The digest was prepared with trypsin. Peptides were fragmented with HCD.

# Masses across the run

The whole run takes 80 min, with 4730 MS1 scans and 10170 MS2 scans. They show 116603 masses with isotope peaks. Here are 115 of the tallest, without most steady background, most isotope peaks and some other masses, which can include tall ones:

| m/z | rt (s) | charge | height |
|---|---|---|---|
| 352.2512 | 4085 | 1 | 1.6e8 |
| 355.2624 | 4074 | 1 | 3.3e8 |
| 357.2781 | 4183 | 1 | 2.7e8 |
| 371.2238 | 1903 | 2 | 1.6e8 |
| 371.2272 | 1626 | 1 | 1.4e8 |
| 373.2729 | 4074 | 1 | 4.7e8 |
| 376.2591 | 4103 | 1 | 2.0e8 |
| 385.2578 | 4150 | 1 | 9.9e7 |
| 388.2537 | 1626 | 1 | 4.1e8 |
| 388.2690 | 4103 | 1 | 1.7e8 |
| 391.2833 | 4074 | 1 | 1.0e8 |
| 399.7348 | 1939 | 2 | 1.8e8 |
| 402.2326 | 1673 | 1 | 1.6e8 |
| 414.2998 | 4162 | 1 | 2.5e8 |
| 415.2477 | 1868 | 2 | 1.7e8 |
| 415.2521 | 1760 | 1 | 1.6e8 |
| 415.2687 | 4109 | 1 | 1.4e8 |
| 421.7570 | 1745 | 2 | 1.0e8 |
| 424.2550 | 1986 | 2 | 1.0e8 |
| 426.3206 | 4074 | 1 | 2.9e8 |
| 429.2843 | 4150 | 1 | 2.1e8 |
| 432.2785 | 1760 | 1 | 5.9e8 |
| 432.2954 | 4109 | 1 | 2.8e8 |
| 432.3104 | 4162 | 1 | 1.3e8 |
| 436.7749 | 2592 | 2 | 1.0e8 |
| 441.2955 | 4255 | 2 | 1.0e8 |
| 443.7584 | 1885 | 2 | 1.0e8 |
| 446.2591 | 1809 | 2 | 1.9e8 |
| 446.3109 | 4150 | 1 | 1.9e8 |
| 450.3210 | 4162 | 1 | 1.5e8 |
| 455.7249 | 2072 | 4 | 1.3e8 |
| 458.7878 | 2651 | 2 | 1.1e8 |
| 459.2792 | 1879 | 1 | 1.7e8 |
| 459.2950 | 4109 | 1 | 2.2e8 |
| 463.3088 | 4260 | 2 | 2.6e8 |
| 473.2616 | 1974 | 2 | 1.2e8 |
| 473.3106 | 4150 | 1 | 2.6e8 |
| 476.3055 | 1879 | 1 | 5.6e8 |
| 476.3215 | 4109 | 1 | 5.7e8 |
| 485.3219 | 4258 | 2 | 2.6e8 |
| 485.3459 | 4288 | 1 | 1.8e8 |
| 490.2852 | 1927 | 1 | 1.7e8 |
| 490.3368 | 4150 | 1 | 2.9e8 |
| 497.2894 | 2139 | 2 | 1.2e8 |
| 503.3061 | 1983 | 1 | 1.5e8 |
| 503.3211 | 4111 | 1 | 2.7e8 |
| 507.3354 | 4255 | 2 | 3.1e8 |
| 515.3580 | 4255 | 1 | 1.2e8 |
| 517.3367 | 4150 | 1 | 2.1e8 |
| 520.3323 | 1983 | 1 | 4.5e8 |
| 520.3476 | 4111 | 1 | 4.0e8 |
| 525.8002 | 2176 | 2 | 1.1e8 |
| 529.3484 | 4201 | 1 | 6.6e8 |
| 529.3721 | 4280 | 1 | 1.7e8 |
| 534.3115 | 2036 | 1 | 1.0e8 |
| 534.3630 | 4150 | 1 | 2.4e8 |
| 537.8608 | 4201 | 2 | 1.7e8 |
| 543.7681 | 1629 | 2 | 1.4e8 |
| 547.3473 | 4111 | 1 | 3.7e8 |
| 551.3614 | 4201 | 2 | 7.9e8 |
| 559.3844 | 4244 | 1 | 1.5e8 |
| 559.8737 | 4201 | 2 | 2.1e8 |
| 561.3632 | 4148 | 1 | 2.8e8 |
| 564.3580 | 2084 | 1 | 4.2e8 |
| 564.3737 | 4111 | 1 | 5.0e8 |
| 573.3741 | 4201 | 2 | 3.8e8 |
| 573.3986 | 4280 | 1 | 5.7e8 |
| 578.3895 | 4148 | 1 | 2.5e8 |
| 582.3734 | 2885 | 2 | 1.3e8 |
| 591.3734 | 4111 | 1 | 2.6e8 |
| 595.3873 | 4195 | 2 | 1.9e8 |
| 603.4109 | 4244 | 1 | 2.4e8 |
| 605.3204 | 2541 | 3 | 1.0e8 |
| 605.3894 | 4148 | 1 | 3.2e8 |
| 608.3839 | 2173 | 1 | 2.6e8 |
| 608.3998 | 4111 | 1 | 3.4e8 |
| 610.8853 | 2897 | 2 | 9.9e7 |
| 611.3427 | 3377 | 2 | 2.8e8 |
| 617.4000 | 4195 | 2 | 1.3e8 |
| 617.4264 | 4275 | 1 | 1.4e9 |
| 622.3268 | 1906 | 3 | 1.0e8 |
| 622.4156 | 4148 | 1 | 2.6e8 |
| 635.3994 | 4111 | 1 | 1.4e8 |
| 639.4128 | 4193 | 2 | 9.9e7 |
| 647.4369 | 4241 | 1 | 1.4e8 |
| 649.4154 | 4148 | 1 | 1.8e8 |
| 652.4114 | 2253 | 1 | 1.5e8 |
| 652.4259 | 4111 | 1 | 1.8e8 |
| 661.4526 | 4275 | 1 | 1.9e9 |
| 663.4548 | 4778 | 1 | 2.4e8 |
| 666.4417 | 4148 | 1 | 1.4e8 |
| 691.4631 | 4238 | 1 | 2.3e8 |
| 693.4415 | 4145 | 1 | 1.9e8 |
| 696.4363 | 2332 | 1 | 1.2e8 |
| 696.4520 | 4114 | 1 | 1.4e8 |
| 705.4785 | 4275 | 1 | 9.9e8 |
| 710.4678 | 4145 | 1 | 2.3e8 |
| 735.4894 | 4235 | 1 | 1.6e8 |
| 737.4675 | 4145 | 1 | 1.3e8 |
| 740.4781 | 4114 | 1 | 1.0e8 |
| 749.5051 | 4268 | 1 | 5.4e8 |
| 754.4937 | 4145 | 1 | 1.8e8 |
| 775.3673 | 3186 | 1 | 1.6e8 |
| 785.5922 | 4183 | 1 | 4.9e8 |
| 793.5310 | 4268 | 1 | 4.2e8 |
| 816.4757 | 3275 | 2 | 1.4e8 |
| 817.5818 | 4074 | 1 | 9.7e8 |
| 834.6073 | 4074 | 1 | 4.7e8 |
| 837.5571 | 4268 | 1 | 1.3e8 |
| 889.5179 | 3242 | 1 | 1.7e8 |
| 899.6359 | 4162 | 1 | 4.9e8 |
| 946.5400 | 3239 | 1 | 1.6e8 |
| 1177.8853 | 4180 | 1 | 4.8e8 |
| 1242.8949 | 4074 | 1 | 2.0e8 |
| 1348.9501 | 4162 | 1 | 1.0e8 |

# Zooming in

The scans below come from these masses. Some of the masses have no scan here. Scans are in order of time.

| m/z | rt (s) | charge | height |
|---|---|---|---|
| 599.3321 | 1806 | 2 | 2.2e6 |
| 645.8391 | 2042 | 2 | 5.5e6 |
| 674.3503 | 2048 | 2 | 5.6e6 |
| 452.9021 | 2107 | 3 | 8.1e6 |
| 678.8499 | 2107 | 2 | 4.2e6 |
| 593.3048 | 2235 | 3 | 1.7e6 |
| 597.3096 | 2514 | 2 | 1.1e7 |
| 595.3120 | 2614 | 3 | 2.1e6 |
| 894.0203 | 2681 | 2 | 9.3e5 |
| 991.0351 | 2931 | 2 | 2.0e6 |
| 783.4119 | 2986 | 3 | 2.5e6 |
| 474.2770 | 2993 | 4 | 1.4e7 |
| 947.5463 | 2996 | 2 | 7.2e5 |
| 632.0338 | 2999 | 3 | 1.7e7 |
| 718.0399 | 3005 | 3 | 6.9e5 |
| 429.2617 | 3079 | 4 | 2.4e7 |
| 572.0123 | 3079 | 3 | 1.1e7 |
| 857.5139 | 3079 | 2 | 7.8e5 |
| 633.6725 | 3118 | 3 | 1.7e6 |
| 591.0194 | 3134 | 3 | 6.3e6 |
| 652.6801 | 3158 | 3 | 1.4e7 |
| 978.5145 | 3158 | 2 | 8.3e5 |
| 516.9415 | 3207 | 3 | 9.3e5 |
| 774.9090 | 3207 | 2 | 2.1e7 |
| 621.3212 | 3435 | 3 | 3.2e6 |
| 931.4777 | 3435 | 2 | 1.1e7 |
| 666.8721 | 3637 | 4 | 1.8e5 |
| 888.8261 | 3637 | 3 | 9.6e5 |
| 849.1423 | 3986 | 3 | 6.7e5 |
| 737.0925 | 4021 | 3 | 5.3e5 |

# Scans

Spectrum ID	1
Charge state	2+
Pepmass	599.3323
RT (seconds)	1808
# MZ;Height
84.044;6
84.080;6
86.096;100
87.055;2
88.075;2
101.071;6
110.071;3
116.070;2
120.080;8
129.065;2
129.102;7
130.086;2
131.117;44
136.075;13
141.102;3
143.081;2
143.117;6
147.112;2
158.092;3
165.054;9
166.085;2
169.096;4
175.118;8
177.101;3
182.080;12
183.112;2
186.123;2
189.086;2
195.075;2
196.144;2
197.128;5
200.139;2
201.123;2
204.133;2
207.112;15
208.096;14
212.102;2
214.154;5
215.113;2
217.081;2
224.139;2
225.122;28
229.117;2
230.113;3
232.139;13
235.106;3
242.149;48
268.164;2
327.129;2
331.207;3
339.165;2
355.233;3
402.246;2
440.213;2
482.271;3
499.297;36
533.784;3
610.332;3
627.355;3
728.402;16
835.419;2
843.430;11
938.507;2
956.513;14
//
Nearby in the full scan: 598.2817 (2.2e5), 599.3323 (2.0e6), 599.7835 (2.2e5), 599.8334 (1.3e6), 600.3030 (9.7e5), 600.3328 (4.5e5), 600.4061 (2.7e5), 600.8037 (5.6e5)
Ions assigned:
- y1 +R, 175.118
- y2 +G, 232.139
- y3 +V, 331.207
- y4 +A, 402.246
- y5 +P, 499.297
- y6 +Q, 627.355
- y7 +T, 728.402
- y8 +D, 843.430
- y9 +L, 956.513
- b2 +LQ, 242.149
- b3 +L, 355.233
- y1-NH3, 158.092
- y2-NH3, 215.113
- y5-NH3, 482.271
- y6-NH3, 610.332
- y9-H2O, 938.507
- y10-H2O 2+, 533.784
- b2-H2O, 224.139
- b2-NH3, 225.122
- a2, 214.154
- internal PA-CO, 141.102
- internal PA, 169.096
- internal DT-CO, 189.086
- internal LD-CO, 201.123
- internal TQ-H2O, 212.102
- internal DT, 217.081
- internal LD, 229.117
- internal TQ, 230.113
- internal PAV, 268.164
- immonium Q-NH3, 84.044
- immonium L/I, 86.096
- immonium Q, 101.071
Leading candidate: LQLDTQPAVGR, probability 0.99

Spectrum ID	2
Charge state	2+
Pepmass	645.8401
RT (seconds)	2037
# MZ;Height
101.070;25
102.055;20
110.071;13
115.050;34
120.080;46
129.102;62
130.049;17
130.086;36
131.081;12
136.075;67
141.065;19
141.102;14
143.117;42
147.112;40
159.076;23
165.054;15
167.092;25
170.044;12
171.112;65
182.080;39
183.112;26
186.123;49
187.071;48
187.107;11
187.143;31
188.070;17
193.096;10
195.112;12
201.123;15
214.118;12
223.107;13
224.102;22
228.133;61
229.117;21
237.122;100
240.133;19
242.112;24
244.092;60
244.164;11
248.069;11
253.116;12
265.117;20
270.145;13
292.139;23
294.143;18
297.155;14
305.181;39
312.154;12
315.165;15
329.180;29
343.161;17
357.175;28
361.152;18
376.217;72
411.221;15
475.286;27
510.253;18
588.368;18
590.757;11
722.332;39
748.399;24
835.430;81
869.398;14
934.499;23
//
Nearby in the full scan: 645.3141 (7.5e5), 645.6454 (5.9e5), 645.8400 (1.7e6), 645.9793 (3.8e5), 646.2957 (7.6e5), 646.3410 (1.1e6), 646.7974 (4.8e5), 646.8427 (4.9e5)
Ions assigned:
- y1 +K, 147.112
- y3 +GT, 305.181
- y4 +A, 376.217
- y5 +V, 475.286
- y6 +L, 588.368
- y7 +C(cam), 748.399
- y8 +S, 835.430
- y9 +V, 934.499
- b2 +LG, 171.112
- b3 +G, 228.133
- b4 +E, 357.175
- y1-H2O, 129.102
- y1-NH3, 130.086
- a2, 143.117
- a4, 329.180
- internal GGE, 244.092
- internal GGEV, 343.161
- internal SC(cam)L, 361.152
- immonium E, 102.055
Leading candidate: LGGEVSC(cam)LVAGTK, probability 0.99

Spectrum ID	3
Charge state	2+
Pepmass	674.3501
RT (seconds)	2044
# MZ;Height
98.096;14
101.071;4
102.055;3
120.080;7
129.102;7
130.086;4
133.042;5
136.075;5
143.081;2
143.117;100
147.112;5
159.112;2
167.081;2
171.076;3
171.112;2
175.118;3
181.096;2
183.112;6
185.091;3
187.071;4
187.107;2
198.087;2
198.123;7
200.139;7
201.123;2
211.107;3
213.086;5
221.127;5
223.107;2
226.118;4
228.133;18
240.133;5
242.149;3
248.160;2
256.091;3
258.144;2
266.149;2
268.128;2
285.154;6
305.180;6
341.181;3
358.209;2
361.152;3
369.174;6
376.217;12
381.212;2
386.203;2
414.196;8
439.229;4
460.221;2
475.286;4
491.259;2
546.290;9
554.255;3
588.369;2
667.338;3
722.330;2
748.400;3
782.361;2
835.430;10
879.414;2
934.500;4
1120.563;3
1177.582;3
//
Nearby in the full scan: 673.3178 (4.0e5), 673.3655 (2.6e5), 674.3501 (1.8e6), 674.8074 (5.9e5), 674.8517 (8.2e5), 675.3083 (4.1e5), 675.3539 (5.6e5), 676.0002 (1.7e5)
Against scan 2, this peptide measures about 57.02 Da heavier. Shared peaks include scan 2's y1, y3, y4, y5, y6, y7, y8 and y9. Moved by the same mass: that scan's b2 to 228.133, b3 to 285.154, b4 to 414.196.
Ions assigned:
- y1 +K, 147.112
- y2 +T, 248.160
- y3 +G, 305.180
- y4 +A, 376.217
- y5 +V, 475.286
- y6 +L, 588.369
- y7 +C(cam), 748.400
- y8 +S, 835.430
- y9 +V, 934.500
- y11 +GE, 1120.563
- y12 +G, 1177.582
- b1 +(cam)-L, 171.112
- b2 +G, 228.133
- b3 +G, 285.154
- b4 +E, 414.196
- y1-H2O, 129.102
- y1-NH3, 130.086
- y4-H2O, 358.209
- a1, 143.117
- a2, 200.139
- a4, 386.203
- internal VS-CO, 159.112
- internal GE, 187.071
- internal VS, 187.107
- internal SC(cam)L, 361.152
- internal VSC(cam)L, 460.221
- immonium E, 102.055
- immonium C(cam), 133.042
Leading candidate: (cam)-LGGEVSC(cam)LVAGTK, probability 0.90

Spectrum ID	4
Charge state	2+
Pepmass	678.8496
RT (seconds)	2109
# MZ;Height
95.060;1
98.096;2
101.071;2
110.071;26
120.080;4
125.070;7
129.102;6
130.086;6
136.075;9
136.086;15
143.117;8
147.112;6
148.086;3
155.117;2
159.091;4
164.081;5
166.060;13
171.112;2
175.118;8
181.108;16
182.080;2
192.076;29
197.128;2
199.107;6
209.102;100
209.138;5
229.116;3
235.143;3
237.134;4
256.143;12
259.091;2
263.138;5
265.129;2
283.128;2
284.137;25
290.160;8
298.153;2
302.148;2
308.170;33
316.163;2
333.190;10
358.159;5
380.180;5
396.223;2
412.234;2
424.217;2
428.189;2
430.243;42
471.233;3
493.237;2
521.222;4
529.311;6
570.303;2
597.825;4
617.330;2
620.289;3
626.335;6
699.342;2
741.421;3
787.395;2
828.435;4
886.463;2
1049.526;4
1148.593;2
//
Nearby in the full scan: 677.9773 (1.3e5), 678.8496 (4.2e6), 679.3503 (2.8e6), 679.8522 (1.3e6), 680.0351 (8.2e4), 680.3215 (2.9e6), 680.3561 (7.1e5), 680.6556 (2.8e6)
Ions assigned:
- y1 +K, 147.112
- y2 +W, 333.190
- y3 +P, 430.243
- y4 +V, 529.311
- y6 +EE, 787.395
- y7 +V, 886.463
- y8 +Y, 1049.526
- y9 +V, 1148.593
- b2 +AH, 209.102
- b3 +V, 308.170
- b4 +Y, 471.233
- b5 +V, 570.303
- b6 +E, 699.342
- y1-H2O, 129.102
- y1-NH3, 130.086
- y2-NH3, 316.163
- y3-H2O, 412.234
- b3-H2O, 290.160
- a2, 181.108
- internal VP, 197.128
- internal HV-CO, 209.138
- internal VE, 229.116
- internal VY-CO, 235.143
- internal HV, 237.134
- internal PW-CO, 256.143
- internal EE, 259.091
- internal VY, 263.138
- internal PW, 284.137
- internal VEE, 358.159
- internal YVEE, 521.222
- immonium H, 110.071
- immonium Y, 136.075
- immonium W, 159.091
Leading candidate: AHVYVEEVPWK, probability 0.99

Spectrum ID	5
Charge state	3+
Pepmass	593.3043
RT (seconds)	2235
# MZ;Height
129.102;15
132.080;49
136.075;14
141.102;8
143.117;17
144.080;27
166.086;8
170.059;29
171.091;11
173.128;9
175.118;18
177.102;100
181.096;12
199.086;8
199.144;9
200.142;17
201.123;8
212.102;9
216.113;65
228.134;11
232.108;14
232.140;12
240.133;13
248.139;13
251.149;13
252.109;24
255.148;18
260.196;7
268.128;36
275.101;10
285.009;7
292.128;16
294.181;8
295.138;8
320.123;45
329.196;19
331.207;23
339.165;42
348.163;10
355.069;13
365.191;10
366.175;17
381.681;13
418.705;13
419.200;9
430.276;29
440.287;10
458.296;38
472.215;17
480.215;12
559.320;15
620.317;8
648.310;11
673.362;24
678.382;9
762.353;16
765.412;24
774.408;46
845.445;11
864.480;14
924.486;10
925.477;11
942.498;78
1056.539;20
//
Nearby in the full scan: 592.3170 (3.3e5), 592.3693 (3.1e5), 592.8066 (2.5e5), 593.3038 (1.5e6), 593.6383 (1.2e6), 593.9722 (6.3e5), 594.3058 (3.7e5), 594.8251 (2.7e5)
Ions assigned:
- y1 +R, 175.118
- y2 +G, 232.140
- y3 +V, 331.207
- y4 +V, 430.276
- y5 +E, 559.320
- y6 +N, 673.362
- y7 +T, 774.408
- y8 +A, 845.445
- y9 +P, 942.498
- y10 +N, 1056.539
- b3 +(cam)-WID, 472.215
- b6 2+ +IHN, 418.705
- y9-H2O, 924.486
- y9-NH3, 925.477
- a1, 216.113
- a2, 329.196
- internal IHN, 365.191
- internal DIH, 366.175
- internal DIHN, 480.215
Leading candidate: (cam)-WIDIHNPATNEVVGR, probability 0.70

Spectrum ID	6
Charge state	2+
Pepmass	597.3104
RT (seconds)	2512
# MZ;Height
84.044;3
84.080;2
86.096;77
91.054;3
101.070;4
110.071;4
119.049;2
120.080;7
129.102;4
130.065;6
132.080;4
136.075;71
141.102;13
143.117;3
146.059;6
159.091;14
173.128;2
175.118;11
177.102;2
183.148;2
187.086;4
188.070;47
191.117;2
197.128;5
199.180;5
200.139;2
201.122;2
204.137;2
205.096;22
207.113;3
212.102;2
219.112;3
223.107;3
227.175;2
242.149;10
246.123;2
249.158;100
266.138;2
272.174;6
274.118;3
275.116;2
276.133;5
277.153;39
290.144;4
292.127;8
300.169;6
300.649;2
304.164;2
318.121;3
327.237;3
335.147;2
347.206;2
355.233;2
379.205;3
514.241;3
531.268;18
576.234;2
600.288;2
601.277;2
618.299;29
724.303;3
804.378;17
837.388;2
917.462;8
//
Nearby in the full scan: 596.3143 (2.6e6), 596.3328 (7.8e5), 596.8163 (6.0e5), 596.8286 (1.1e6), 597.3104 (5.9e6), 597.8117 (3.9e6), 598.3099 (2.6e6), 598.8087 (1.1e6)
Ions assigned:
- y1 +R, 175.118
- y2 +C(cam), 335.147
- y4 +PV, 531.268
- y4 2+, 266.138
- y5 +S, 618.299
- y6 +W, 804.378
- y7 +I, 917.462
- b2 +YI, 277.153
- y2-NH3, 318.121
- y4-NH3, 514.241
- y5-H2O, 600.288
- y5-NH3, 601.277
- y5-H2O 2+, 300.649
- a2, 249.158
- internal PV, 197.128
- internal II-CO, 199.180
- internal II, 227.175
- internal WS-CO, 246.123
- internal IW-CO, 272.174
- internal WS, 274.118
- internal IW, 300.169
- immonium L/I, 86.096
- immonium Y, 136.075
- immonium W, 159.091
Leading candidate: YIIWSPVC(cam)R, probability 0.99

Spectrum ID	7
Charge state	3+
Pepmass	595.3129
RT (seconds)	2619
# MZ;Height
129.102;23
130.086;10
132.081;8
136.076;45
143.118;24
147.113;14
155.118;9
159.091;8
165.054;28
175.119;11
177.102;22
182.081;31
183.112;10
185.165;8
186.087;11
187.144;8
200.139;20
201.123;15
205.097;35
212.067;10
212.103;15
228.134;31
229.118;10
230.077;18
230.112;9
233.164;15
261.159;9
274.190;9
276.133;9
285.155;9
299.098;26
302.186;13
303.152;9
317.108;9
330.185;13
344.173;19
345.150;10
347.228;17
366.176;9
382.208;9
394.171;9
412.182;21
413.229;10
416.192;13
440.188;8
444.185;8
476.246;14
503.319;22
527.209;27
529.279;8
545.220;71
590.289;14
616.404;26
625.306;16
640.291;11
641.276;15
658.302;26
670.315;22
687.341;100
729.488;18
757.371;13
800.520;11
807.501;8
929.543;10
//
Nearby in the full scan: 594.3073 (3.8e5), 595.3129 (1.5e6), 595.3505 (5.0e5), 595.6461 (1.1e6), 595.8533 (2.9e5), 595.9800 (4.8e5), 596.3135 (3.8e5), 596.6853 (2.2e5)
Ions assigned:
- y1 +K, 147.113
- y4 +NNT, 476.246
- y5 +N, 590.289
- y6 +P, 687.341
- y6 2+, 344.173
- b2 +(cam)-DG, 230.077
- b3 +S, 317.108
- b5 +ID, 545.220
- b6 +L, 658.302
- b7 +V, 757.371
- y1-H2O, 129.102
- y1-NH3, 130.086
- y4-NH3 2+, 230.112
- y6-NH3, 670.315
- b2-H2O, 212.067
- b3-H2O, 299.098
- b4-H2O, 412.182
- b5-H2O, 527.209
- b6-H2O, 640.291
- internal PNNN, 440.188
- internal NNNT, 444.185
Leading candidate: (cam)-DGSIDLVINLPNNNTK, probability 0.70

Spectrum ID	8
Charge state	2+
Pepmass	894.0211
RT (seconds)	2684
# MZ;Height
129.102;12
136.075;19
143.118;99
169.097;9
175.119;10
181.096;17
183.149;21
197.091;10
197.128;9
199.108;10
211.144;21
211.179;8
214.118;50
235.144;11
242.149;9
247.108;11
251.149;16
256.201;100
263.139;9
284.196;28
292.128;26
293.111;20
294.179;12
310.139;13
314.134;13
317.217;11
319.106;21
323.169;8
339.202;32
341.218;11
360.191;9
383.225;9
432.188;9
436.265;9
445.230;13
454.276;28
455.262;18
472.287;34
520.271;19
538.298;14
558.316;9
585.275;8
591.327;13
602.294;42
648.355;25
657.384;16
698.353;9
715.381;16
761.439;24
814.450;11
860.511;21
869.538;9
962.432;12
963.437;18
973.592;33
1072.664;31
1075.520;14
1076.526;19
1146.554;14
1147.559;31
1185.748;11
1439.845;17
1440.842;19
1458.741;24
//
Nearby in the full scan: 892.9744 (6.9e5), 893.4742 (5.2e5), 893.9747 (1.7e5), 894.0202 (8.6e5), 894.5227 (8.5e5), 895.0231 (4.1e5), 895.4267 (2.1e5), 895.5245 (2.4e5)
Ions assigned:
- y3 +LGK, 317.217
- y4 +H, 454.276
- y5 +H, 591.327
- y6 +G, 648.355
- y7 +L, 761.439
- y8 +V, 860.511
- y9 +I, 973.592
- y10 +V, 1072.664
- y11 +I, 1185.748
- b2 +(cam)-LL, 284.196
- b3 +G, 341.218
- b4 +N, 455.262
- b5 +M(ox), 602.294
- b6 +I, 715.381
- b7 +V, 814.450
- y1-H2O, 129.102
- y4-H2O, 436.265
- y14-CH4SO, 1439.845
- b5-CH4SO, 538.298
- b5-NH3, 585.275
- b6-NH3, 698.353
- a1, 143.118
- a2, 256.201
- internal HL, 251.149
- internal GNM(ox), 319.106
- internal LGNM(ox), 432.188
- internal LGHH, 445.230
- y14-CH4SO isotope, 1440.842
Leading candidate: (cam)-LLGNM(ox)IVIVLGHHLGK, probability 0.75

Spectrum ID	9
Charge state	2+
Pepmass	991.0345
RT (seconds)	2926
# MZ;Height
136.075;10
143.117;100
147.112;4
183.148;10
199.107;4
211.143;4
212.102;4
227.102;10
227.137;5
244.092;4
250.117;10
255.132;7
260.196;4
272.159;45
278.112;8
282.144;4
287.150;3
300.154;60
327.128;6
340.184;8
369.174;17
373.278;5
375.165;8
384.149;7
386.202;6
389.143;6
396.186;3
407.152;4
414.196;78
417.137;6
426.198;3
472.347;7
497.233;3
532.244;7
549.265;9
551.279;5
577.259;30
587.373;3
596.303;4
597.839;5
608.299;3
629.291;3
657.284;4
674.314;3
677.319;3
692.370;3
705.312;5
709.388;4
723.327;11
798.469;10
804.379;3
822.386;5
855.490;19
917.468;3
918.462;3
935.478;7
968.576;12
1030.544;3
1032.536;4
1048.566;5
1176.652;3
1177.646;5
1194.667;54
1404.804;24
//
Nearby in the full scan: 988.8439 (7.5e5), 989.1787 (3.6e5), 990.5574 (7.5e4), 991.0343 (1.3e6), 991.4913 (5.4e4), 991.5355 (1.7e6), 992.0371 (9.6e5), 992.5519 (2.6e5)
Ions assigned:
- y1 +K, 147.112
- y2 +L, 260.196
- y3 +L, 373.278
- y4 +V, 472.347
- y5 +D, 587.373
- y7 +PN, 798.469
- y8 +G, 855.490
- y9 +L, 968.576
- y11 +PE, 1194.667
- y11 2+, 597.839
- y13 +PI, 1404.804
- b2 +(cam)-LE, 300.154
- b3 +N, 414.196
- b4 +Y, 577.259
- b5 +P, 674.314
- y11-H2O, 1176.652
- y11-NH3, 1177.646
- b2-H2O, 282.144
- b3-H2O, 396.186
- b5-NH3, 657.284
- a1, 143.117
- a2, 272.159
- a3, 386.202
- a4, 549.265
- internal PI-CO, 183.148
- internal PE-CO, 199.107
- internal PI, 211.143
- internal PN, 212.102
- internal PE, 227.102
- internal EN, 244.092
- internal NY-CO, 250.117
- internal NY, 278.112
- internal PND, 327.128
- internal IPE, 340.184
- internal NYP, 375.165
- internal GPND, 384.149
- internal ENY-H2O, 389.143
- internal ENY, 407.152
- internal PNDV, 426.198
- internal PELGPN, 608.299
- immonium Y, 136.075
Leading candidate: (cam)-LENYPIPELGPNDVLLK, probability 0.70

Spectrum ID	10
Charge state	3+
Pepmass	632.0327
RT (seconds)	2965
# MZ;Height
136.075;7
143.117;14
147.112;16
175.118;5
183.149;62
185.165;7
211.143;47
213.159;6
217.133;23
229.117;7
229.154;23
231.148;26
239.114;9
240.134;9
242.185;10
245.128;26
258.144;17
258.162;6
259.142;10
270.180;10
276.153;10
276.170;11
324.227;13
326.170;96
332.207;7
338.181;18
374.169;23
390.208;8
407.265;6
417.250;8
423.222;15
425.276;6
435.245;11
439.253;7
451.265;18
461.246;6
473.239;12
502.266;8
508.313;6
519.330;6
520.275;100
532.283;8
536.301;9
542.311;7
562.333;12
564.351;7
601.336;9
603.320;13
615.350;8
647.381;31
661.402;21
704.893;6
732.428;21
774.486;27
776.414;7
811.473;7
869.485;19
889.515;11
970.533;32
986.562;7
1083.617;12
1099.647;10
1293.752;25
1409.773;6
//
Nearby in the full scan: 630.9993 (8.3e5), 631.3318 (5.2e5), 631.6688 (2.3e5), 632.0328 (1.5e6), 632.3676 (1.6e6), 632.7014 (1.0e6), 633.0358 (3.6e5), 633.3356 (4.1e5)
Ions assigned:
- y1 +K, 147.112
- y2 +E, 276.153
- y3 +F, 423.222
- y4 +P, 520.275
- y6 +VL, 732.428
- y7 +H, 869.485
- y7 2+, 435.245
- y8 +T, 970.533
- y9 +I, 1083.617
- y9 2+, 542.311
- y11 +PL, 1293.752
- y11 2+, 647.381
- y12 2+ +D, 704.893
- b2 +KF, 276.170
- b5 +PLD, 601.336
- b7 +PL, 811.473
- y2-H2O, 258.144
- y4-H2O, 502.266
- y5-H2O, 615.350
- b2-H2O, 258.162
- b2-NH3, 259.142
- internal PLI, 324.227
- internal PLD, 326.170
- internal THV, 338.181
- internal PFE, 374.169
- internal PLIT, 425.276
- internal LDPL, 439.253
- internal ITHV, 451.265
- internal FPLD, 473.239
- internal PLITH, 562.333
- internal PLITHV, 661.402
Leading candidate: KFPLDPLITHVLPFEK, probability 0.99

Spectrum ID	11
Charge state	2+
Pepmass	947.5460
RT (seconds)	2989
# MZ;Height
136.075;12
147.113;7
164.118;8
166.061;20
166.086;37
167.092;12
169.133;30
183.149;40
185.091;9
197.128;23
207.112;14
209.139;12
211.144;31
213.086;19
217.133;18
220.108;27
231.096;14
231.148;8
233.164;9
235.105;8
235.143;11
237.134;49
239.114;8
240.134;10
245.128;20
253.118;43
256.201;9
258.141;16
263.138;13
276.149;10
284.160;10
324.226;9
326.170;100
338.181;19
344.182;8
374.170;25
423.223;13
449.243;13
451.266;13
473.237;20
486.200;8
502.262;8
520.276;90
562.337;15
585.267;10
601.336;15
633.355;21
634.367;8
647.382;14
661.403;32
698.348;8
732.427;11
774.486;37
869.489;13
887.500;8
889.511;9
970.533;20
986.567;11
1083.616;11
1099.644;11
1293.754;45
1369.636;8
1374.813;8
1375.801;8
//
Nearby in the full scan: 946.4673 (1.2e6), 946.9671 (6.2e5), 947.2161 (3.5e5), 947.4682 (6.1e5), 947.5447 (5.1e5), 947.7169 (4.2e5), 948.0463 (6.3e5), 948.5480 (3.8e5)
Same neutral mass as scan 10, at another charge and at about the same time. Recurring here: that scan's y3, y4, y6, y7, y8, y9, y11 and y11 2+.
Ions assigned:
- y1 +K, 147.113
- y3 +FE, 423.223
- y4 +P, 520.276
- y5 +L, 633.355
- y6 +V, 732.427
- y7 +H, 869.489
- y8 +T, 970.533
- y9 +I, 1083.616
- y11 +PL, 1293.754
- y11 2+, 647.382
- b5, 601.336
- b12, 1374.813
- y4-H2O, 502.262
- internal PLI, 324.226
- internal PLD, 326.170
- internal THV, 338.181
- internal PFE, 374.170
- internal ITHV, 451.266
- internal FPLD, 473.237
- internal PLITH, 562.337
- internal PLITHV, 661.403
Leading candidate: KFPLDPLITHVLPFEK, probability 0.99

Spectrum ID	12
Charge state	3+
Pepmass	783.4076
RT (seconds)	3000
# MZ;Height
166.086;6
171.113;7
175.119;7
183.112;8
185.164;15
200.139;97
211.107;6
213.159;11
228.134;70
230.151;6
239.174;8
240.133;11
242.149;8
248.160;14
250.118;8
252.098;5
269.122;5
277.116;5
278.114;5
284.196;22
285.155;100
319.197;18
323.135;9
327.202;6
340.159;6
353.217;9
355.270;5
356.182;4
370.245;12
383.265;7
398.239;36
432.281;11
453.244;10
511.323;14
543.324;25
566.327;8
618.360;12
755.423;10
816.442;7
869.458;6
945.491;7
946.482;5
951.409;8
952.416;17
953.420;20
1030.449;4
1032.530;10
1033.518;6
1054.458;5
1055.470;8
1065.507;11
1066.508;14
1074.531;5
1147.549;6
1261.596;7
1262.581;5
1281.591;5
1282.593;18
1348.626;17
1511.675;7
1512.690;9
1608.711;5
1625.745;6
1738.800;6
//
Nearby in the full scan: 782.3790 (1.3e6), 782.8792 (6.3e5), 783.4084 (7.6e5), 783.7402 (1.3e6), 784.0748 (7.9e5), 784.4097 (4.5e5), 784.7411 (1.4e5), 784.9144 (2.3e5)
Ions assigned:
- y2 +TK, 248.160
- y3 +A, 319.197
- y4 +L, 432.281
- y5 +W, 618.360
- y6 +H, 755.423
- y7 +N, 869.458
- y8 +Y, 1032.530
- y9 +D, 1147.549
- y10 +N, 1261.596
- y11 +S, 1348.626
- y12 +Y, 1511.675
- y13 +N, 1625.745
- y14 +L, 1738.800
- b2 +(cam)-VA, 228.134
- b3 +G, 285.155
- b4 +L, 398.239
- b5 +L, 511.323
- y2-H2O, 230.151
- y13-NH3, 1608.711
- a2, 200.139
- a4, 370.245
- internal GL, 171.113
- internal LV-CO, 185.164
- internal LV, 213.159
- internal AGL, 242.149
- internal NY-CO, 250.118
- internal NY, 278.114
- internal GLL, 284.196
- internal VLN, 327.202
- internal GLLV, 383.265
- y12 isotope, 1512.690
Leading candidate: (cam)-VAGLLVLNYSNDYNHWLATK, probability 0.75

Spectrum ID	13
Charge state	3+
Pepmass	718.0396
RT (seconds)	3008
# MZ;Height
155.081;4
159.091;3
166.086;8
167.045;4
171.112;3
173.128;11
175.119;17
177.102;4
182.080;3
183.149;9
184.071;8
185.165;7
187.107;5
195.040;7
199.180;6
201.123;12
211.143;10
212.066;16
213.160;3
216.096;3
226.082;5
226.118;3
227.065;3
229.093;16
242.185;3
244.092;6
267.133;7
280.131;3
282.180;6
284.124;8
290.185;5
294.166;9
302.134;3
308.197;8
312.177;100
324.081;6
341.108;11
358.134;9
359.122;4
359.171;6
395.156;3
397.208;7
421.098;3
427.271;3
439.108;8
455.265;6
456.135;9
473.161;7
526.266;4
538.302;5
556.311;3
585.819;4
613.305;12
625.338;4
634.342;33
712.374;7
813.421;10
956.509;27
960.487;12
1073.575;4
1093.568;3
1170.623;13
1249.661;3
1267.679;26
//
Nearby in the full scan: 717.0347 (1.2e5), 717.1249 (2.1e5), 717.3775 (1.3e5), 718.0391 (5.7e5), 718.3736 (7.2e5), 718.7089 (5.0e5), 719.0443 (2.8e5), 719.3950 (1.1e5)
Ions assigned:
- y1 +R, 175.119
- y2 +H, 312.177
- y5 +SVD, 613.305
- y6 +V, 712.374
- y7 +T, 813.421
- y8 +F, 960.487
- y9 +L, 1073.575
- y10 +P, 1170.623
- y10 2+, 585.819
- y11 +P, 1267.679
- y11 2+, 634.342
- b2 +NN, 229.093
- b3 +E, 358.134
- b4 +D, 473.161
- y2-H2O, 294.166
- y11-H2O, 1249.661
- y11-H2O 2+, 625.338
- b2-NH3, 212.066
- b3-NH3, 341.108
- b4-NH3, 456.135
- internal SI-CO, 173.128
- internal IP-CO, 183.149
- internal VS, 187.107
- internal SI, 201.123
- internal IP, 211.143
- internal NE-CO, 216.096
- internal NE-H2O, 226.082
- internal NE, 244.092
- internal DVS-H2O, 284.124
- internal DVS, 302.134
- internal IPP, 308.197
- internal NED, 359.122
- internal PPLF, 455.265
- internal PPLFT, 556.311
Leading candidate: NNEDVSIIPPLFTVSVDHR, probability 0.99

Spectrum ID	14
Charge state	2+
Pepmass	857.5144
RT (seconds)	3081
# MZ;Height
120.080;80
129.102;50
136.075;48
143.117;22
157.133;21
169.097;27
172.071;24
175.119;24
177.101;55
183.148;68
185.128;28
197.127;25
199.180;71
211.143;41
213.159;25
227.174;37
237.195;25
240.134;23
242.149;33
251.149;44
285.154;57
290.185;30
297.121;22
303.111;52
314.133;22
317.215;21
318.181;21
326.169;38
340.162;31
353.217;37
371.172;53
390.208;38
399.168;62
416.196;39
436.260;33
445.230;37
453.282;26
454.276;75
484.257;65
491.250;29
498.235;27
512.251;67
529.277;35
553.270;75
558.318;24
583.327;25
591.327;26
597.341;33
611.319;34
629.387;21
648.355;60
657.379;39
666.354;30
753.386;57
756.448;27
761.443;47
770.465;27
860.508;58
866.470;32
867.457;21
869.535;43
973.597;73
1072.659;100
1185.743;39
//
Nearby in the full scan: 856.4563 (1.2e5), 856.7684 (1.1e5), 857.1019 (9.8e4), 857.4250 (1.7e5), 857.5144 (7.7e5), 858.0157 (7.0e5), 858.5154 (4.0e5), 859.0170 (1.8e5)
Ions assigned:
- y3 +LGK, 317.215
- y4 +H, 454.276
- y6 +GH, 648.355
- y7 +L, 761.443
- y8 +V, 860.508
- y9 +I, 973.597
- y10 +V, 1072.659
- y11 +I, 1185.743
- b2 +LL, 227.174
- b5 +GNM, 529.277
- y1-H2O, 129.102
- b5-NH3, 512.251
- a2, 199.180
- internal LGN, 285.154
- internal GNM, 303.111
- internal LGNM, 416.196
- internal LGHH, 445.230
Leading candidate: LLGNMIVIVLGHHLGK, probability 0.99

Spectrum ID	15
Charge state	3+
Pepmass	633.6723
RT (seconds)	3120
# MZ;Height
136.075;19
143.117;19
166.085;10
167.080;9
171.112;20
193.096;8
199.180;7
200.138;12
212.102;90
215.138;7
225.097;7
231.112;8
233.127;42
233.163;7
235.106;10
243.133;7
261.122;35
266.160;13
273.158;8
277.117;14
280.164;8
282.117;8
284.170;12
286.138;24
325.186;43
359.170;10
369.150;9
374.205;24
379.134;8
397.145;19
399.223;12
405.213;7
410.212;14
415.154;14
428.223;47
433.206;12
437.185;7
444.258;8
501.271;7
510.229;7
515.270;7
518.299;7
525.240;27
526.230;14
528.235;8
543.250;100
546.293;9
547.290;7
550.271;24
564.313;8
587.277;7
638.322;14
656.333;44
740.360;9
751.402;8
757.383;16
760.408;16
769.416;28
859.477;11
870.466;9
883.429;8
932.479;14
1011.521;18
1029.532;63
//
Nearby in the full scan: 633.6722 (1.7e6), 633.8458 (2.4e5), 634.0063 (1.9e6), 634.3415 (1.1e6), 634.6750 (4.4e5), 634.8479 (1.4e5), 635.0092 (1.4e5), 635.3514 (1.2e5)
Ions assigned:
- y2 +HK, 284.170
- y4 +GS, 428.223
- y5 +D, 543.250
- y6 +I, 656.333
- y7 +L, 769.416
- y8 +Y, 932.479
- y9 +P, 1029.532
- y9 2+, 515.270
- b2 +LG, 171.112
- b4 +LD, 399.223
- b5 +F, 546.293
- b7 +PN, 757.383
- b8 +L, 870.466
- y2-H2O, 266.160
- y4-H2O, 410.212
- y5-H2O, 525.240
- y6-H2O, 638.322
- y7-H2O, 751.402
- y9-H2O, 1011.521
- b7-NH3, 740.360
- a2, 143.117
- a5, 518.299
- internal PN, 212.102
- internal SH, 225.097
- internal PY-CO, 233.127
- internal PY, 261.122
- internal GSH, 282.117
- internal GLD, 286.138
- internal PNL, 325.186
- internal FPN, 359.170
- internal LPY, 374.205
- internal DGSH, 397.145
- internal GLDF, 433.206
- immonium Y, 136.075
Leading candidate: LGLDFPNLPYLIDGSHK, probability 0.99

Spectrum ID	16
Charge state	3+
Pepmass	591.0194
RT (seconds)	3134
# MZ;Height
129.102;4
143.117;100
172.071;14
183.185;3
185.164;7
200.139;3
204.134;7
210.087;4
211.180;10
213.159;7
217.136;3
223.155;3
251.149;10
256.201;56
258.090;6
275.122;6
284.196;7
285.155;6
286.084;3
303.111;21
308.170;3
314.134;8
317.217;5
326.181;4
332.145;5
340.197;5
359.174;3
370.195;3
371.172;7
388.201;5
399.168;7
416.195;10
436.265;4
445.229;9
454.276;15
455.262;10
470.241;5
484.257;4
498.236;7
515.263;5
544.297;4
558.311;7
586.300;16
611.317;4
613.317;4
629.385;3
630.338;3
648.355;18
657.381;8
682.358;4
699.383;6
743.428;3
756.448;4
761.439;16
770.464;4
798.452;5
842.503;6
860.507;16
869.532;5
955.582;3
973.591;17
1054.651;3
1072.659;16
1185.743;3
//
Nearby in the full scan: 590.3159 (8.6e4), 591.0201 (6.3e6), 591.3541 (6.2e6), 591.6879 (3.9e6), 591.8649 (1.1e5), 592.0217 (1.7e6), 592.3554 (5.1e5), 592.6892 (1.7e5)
Against scan 14, this peptide measures about 57.02 Da heavier. Recurring here: scan 14's y3, y4, y6, y7, y8, y9, y10 and y11. Moved by the same mass: that scan's b2 to 284.196, b5 to 586.300.
Ions assigned:
- y2 +GK, 204.134
- y3 +L, 317.217
- y4 +H, 454.276
- y6 +GH, 648.355
- y7 +L, 761.439
- y8 +V, 860.507
- y9 +I, 973.591
- y10 +V, 1072.659
- y11 +I, 1185.743
- b2 +(cam)-LL, 284.196
- b4 +GN, 455.262
- b5 +M, 586.300
- b6 +I, 699.383
- b7 +V, 798.452
- y1-H2O, 129.102
- y4-H2O, 436.265
- b6-NH3, 682.358
- a1, 143.117
- a2, 256.201
- internal GN, 172.071
- internal IV-CO, 185.164
- internal IV, 213.159
- internal HL-CO, 223.155
- internal HL, 251.149
- internal HH, 275.122
- internal LGN, 285.155
- internal GNM, 303.111
- internal LGH, 308.170
- internal GHH, 332.145
- internal NMI, 359.174
- internal LGNM, 416.195
- internal LGHH, 445.229
Leading candidate: (cam)-LLGNMIVIVLGHHLGK, probability 0.75

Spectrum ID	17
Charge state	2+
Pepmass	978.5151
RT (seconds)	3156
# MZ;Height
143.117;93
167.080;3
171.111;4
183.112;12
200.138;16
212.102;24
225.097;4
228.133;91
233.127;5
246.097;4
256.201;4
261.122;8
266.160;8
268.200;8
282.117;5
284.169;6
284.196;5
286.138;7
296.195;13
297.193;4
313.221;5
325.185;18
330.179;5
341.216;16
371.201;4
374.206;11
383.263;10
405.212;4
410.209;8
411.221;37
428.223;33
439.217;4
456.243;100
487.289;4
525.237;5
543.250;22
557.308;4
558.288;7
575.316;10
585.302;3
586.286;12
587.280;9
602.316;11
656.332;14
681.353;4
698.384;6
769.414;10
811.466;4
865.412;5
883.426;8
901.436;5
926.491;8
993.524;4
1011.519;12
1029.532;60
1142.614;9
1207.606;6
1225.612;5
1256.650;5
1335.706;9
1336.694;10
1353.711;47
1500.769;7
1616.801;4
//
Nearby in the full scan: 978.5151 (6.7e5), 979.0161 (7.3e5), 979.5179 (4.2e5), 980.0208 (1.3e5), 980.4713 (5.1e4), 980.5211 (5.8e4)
Relative to scan 15, the neutral mass is about 57.02 Da heavier. The peaks in common include scan 15's y2, y4, y5, y6, y7 and y9. Moved by the same mass: that scan's b2 to 228.133, b4 to 456.243.
Ions assigned:
- y2 +HK, 284.169
- y3 +S, 371.201
- y4 +G, 428.223
- y5 +D, 543.250
- y6 +I, 656.332
- y7 +L, 769.414
- y9 +PY, 1029.532
- y10 +L, 1142.614
- y11 +N, 1256.650
- y12 +P, 1353.711
- y13 +F, 1500.769
- b1 +(cam)-L, 171.111
- b2 +G, 228.133
- b3 +L, 341.216
- b4 +D, 456.243
- y2-H2O, 266.160
- y4-H2O, 410.209
- y5-H2O, 525.237
- y9-H2O, 1011.519
- y12-H2O, 1335.706
- y12-NH3, 1336.694
- b5-H2O, 585.302
- a1, 143.117
- a2, 200.138
- a3, 313.221
- internal PN, 212.102
- internal SH, 225.097
- internal PY-CO, 233.127
- internal PY, 261.122
- internal GSH, 282.117
- internal GLD, 286.138
- internal PNL, 325.185
- internal LPY, 374.206
- internal LPYL, 487.289
- internal PYLID, 602.316
- internal PNLPYL, 698.384
Leading candidate: (cam)-LGLDFPNLPYLIDGSHK, probability 0.85

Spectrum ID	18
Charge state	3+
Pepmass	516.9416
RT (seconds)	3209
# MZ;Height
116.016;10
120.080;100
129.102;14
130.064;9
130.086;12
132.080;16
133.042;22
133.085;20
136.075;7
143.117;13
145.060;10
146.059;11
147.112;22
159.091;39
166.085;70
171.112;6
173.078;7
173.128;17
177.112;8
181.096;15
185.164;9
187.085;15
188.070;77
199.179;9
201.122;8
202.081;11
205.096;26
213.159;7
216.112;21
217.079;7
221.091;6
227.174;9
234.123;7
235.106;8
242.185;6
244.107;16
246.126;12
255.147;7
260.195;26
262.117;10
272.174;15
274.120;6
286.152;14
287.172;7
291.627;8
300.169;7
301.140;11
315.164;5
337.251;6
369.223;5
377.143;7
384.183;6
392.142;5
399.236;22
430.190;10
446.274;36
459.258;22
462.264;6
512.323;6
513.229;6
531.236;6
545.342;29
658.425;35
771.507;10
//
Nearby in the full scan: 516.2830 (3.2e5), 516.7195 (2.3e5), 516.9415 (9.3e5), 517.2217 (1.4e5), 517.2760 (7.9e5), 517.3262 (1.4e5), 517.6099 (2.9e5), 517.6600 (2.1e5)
Ions assigned:
- y1 +K, 147.112
- y2 +L, 260.195
- y3 +W, 446.274
- y4 +V, 545.342
- y5 +L, 658.425
- y6 +I, 771.507
- b2 +SG, 145.060
- b3 +G, 202.081
- b4 +L, 315.164
- b5 +D, 430.190
- b6 +T, 531.236
- y1-H2O, 129.102
- y1-NH3, 130.086
- y2-H2O, 242.185
- b6-H2O, 513.229
- internal LVW, 399.236
- internal ILVW, 512.323
- immonium C(cam), 133.042
- immonium W, 159.091
Leading candidate: SGGLDTSC(cam)ILVWLK, probability 0.99

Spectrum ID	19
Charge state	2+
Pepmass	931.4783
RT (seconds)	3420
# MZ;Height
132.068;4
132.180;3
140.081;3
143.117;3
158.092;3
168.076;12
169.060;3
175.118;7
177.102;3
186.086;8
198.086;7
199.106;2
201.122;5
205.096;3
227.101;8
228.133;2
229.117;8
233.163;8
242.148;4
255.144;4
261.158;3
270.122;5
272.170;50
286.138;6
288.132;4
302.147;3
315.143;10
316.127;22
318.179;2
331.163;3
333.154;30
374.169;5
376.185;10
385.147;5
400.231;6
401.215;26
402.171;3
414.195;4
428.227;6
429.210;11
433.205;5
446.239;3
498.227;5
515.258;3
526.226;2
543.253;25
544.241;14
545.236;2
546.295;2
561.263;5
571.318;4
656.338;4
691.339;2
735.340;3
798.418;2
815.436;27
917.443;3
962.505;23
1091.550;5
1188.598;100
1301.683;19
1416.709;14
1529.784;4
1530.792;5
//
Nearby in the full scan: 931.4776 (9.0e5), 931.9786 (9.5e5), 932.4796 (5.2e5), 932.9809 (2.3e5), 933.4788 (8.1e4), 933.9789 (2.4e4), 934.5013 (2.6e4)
Ions assigned:
- y1 +R, 175.118
- y2 +P, 272.170
- y3 +E, 401.215
- y5 +GL, 571.318
- y7 +PF, 815.436
- y8 +F, 962.505
- y9 +E, 1091.550
- y10 +P, 1188.598
- y11 +L, 1301.683
- y12 +D, 1416.709
- y13 +I, 1529.784
- b2 +QG, 186.086
- b3 +F, 333.154
- b4 +I, 446.239
- b5 +D, 561.263
- y2-NH3, 255.144
- y7-NH3, 798.418
- b2-H2O, 168.076
- b2-NH3, 169.060
- b3-H2O, 315.143
- b3-NH3, 316.127
- b4-H2O, 428.227
- b4-NH3, 429.210
- b5-H2O, 543.253
- b5-NH3, 544.241
- b6-H2O, 656.338
- a2, 158.092
- internal GF-CO, 177.102
- internal PE-CO, 199.106
- internal ID-CO, 201.122
- internal GF, 205.096
- internal PE, 227.101
- internal ID, 229.117
- internal FI-CO, 233.163
- internal FI, 261.158
- internal PFG, 302.147
- internal GFI, 318.179
- internal PEF, 374.169
- internal FID, 376.185
- internal GFID, 433.205
- y13 isotope, 1530.792
Leading candidate: QGFIDLPEFPFGLEPR, probability 0.99

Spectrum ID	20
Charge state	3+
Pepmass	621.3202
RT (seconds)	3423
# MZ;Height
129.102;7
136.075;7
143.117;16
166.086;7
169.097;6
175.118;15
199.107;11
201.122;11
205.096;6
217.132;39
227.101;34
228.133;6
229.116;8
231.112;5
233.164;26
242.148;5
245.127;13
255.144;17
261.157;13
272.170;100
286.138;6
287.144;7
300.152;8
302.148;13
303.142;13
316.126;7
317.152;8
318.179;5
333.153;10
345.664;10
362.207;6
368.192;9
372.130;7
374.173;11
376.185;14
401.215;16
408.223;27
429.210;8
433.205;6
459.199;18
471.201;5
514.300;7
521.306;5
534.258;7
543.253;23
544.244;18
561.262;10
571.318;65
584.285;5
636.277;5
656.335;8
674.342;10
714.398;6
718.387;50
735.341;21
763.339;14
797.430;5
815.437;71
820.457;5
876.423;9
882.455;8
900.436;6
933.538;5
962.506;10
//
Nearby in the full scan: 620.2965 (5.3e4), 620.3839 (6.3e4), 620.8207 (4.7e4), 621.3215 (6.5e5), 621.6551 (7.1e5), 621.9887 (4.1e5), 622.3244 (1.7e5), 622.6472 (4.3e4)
The same neutral mass as scan 19, in a different charge state and at about the same time. The peaks in common include that scan's b3, b5, y1, y2, y3, y5, y7 and y8.
Ions assigned:
- y1 +R, 175.118
- y2 +P, 272.170
- y3 +E, 401.215
- y4 +L, 514.300
- y5 +G, 571.318
- y6 +F, 718.387
- y7 +P, 815.437
- y7 2+, 408.223
- y8 +F, 962.506
- b3 +QGF, 333.153
- b5 +ID, 561.262
- b6 +L, 674.342
- b8 +PE, 900.436
- y2-NH3, 255.144
- y7-H2O, 797.430
- b3-NH3, 316.126
- b4-NH3, 429.210
- b5-H2O, 543.253
- b5-NH3, 544.244
- b6-H2O, 656.335
- internal PE-CO, 199.107
- internal ID-CO, 201.122
- internal GF, 205.096
- internal FP-CO, 217.132
- internal PE, 227.101
- internal ID, 229.116
- internal FI-CO, 233.164
- internal FP, 245.127
- internal FI, 261.157
- internal GLE, 300.152
- internal PFG, 302.148
- internal GFI, 318.179
- internal FID, 376.185
- internal GFID, 433.205
Leading candidate: QGFIDLPEFPFGLEPR, probability 0.99

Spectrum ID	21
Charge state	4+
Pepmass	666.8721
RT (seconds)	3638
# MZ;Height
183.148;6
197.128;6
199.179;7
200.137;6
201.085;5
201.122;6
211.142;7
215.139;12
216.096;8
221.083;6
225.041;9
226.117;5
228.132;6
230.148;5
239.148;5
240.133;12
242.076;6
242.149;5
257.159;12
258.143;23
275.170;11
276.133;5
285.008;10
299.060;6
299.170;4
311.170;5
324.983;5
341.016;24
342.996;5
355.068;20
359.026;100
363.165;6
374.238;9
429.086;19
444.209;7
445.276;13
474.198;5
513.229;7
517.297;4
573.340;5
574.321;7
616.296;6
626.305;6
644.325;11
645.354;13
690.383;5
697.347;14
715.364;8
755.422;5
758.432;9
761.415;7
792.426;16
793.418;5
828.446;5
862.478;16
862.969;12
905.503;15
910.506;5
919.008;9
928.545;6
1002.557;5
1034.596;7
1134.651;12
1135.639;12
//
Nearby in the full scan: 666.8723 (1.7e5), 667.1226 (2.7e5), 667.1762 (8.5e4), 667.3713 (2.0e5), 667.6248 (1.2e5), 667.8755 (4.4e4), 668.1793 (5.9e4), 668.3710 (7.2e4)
Ions assigned:
- y2 +QK, 275.170
- y3 +V, 374.238
- y4 +A, 445.276
- y5 +E, 574.321
- y6 +A, 645.354
- y7 +F, 792.426
- y8 +L, 905.503
- y9 2+ +K, 517.297
- y10 +T, 1134.651
- y15 2+, 862.478
- y16 2+ +L, 919.008
- b7, 644.325
- b8 +A, 715.364
- b9 +L, 828.446
- y2-H2O, 257.159
- y2-NH3, 258.143
- y16-NH3 2+, 910.506
- y18-NH3 2+, 1002.557
- b6-H2O, 513.229
- b7-H2O, 626.305
- b8-H2O, 697.347
- internal GIA, 242.149
- internal AVQ, 299.170
- internal TNF, 363.165
Leading candidate: TAVDSGIALLTNFQVTKLFAEAVQK, probability 0.99

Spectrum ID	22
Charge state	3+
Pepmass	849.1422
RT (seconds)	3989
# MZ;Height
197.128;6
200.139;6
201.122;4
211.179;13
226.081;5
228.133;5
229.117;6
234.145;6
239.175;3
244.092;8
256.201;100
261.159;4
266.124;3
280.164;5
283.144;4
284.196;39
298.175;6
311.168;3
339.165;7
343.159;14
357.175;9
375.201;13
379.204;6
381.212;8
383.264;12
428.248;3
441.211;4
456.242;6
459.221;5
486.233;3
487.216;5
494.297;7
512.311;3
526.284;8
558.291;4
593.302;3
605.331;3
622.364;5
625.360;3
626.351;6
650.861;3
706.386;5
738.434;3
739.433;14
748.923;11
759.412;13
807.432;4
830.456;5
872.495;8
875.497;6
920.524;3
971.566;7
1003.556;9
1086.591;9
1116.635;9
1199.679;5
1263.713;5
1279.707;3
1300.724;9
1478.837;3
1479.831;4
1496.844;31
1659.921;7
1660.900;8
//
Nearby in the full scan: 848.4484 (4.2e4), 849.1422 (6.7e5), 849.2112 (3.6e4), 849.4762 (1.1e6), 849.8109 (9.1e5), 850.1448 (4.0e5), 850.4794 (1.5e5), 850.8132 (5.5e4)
Ions assigned:
- y2 +SK, 234.145
- y3 +F, 381.212
- y4 +I, 494.297
- y6 +HQ, 759.412
- y7 +L, 872.495
- y8 +V, 971.566
- y9 +D, 1086.591
- y10 +L, 1199.679
- y11 +T, 1300.724
- y11 2+, 650.861
- y13 +PV, 1496.844
- y13 2+, 748.923
- y14 +Y, 1659.921
- y14 2+, 830.456
- b2 +(cam)-II, 284.196
- b3 +V, 383.264
- b4 +E, 512.311
- b5 +N, 626.351
- b6 +L, 739.433
- y5-NH3, 605.331
- y13-H2O, 1478.837
- y13-NH3, 1479.831
- a2, 256.201
- internal PV, 197.128
- internal NL-CO, 200.139
- internal VT, 201.122
- internal EN-H2O, 226.081
- internal NL, 228.133
- internal VE, 229.117
- internal EN, 244.092
- internal LF, 261.159
- internal HQ, 266.124
- internal PVT-H2O, 280.164
- internal PVT, 298.175
- internal ENL-H2O, 339.165
- internal VEN, 343.159
- internal ENL, 357.175
- internal NLF, 375.201
- internal IVEN, 456.242
- internal PVTLD, 526.284
Leading candidate: (cam)-IIVENLFYPVTLDVLHQIFSK, probability 0.75

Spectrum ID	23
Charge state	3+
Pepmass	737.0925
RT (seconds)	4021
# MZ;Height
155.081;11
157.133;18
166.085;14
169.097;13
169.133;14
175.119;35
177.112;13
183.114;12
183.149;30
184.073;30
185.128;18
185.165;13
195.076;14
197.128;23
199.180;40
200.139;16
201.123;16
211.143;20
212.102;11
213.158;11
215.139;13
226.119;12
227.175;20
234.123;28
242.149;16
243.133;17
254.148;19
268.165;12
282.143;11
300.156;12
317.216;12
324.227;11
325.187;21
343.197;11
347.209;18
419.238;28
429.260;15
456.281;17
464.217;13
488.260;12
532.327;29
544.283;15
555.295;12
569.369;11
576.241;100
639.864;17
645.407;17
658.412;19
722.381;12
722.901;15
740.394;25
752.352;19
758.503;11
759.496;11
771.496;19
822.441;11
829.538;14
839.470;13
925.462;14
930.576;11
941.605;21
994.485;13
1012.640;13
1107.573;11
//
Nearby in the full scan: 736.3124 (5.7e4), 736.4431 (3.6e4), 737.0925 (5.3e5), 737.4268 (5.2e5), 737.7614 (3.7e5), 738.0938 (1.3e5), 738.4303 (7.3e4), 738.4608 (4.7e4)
Ions assigned:
- y1 +R, 175.119
- y3 +PF, 419.238
- y4 +L, 532.327
- y5 +L, 645.407
- y6 +L, 758.503
- y7 +A, 829.538
- y8 +T, 930.576
- b2 +LA, 185.128
- b3 +G, 242.149
- b10, 925.462
- a2, 157.133
Leading candidate: LAGDAPTLADLAAVTALLLPFR, probability 0.90

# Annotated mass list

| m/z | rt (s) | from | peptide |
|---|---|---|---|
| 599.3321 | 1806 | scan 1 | LQLDTQPAVGR |
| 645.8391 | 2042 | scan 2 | LGGEVSC(cam)LVAGTK |
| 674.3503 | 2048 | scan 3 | (cam)-LGGEVSC(cam)LVAGTK |
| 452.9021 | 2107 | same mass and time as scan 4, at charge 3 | AHVYVEEVPWK |
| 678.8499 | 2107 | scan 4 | AHVYVEEVPWK |
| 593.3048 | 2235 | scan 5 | (cam)-WIDIHNPATNEVVGR (uncertain) |
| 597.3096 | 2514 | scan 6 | YIIWSPVC(cam)R |
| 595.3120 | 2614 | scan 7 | (cam)-DGSIDLVINLPNNNTK (uncertain) |
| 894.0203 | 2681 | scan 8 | (cam)-LLGNM(ox)IVIVLGHHLGK (uncertain) |
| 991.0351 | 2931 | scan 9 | (cam)-LENYPIPELGPNDVLLK (uncertain) |
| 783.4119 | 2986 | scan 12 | (cam)-VAGLLVLNYSNDYNHWLATK (uncertain) |
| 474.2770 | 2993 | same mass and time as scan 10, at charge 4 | KFPLDPLITHVLPFEK |
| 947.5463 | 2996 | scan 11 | KFPLDPLITHVLPFEK |
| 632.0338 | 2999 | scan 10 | KFPLDPLITHVLPFEK |
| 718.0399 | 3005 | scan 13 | NNEDVSIIPPLFTVSVDHR |
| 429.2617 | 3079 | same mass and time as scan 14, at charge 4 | LLGNMIVIVLGHHLGK |
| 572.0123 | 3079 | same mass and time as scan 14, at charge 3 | LLGNMIVIVLGHHLGK |
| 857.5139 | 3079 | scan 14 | LLGNMIVIVLGHHLGK |
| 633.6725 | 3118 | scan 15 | LGLDFPNLPYLIDGSHK |
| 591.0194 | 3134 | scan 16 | (cam)-LLGNMIVIVLGHHLGK (uncertain) |
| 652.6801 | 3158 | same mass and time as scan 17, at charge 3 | (cam)-LGLDFPNLPYLIDGSHK |
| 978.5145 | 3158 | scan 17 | (cam)-LGLDFPNLPYLIDGSHK |
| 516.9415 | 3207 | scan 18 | SGGLDTSC(cam)ILVWLK |
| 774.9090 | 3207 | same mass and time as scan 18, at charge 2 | SGGLDTSC(cam)ILVWLK |
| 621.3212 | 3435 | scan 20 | QGFIDLPEFPFGLEPR |
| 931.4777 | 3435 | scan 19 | QGFIDLPEFPFGLEPR |
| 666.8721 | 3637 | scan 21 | TAVDSGIALLTNFQVTKLFAEAVQK |
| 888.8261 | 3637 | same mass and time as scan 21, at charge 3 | TAVDSGIALLTNFQVTKLFAEAVQK |
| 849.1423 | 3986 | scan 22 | (cam)-IIVENLFYPVTLDVLHQIFSK (uncertain) |
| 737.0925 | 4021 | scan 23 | LAGDAPTLADLAAVTALLLPFR |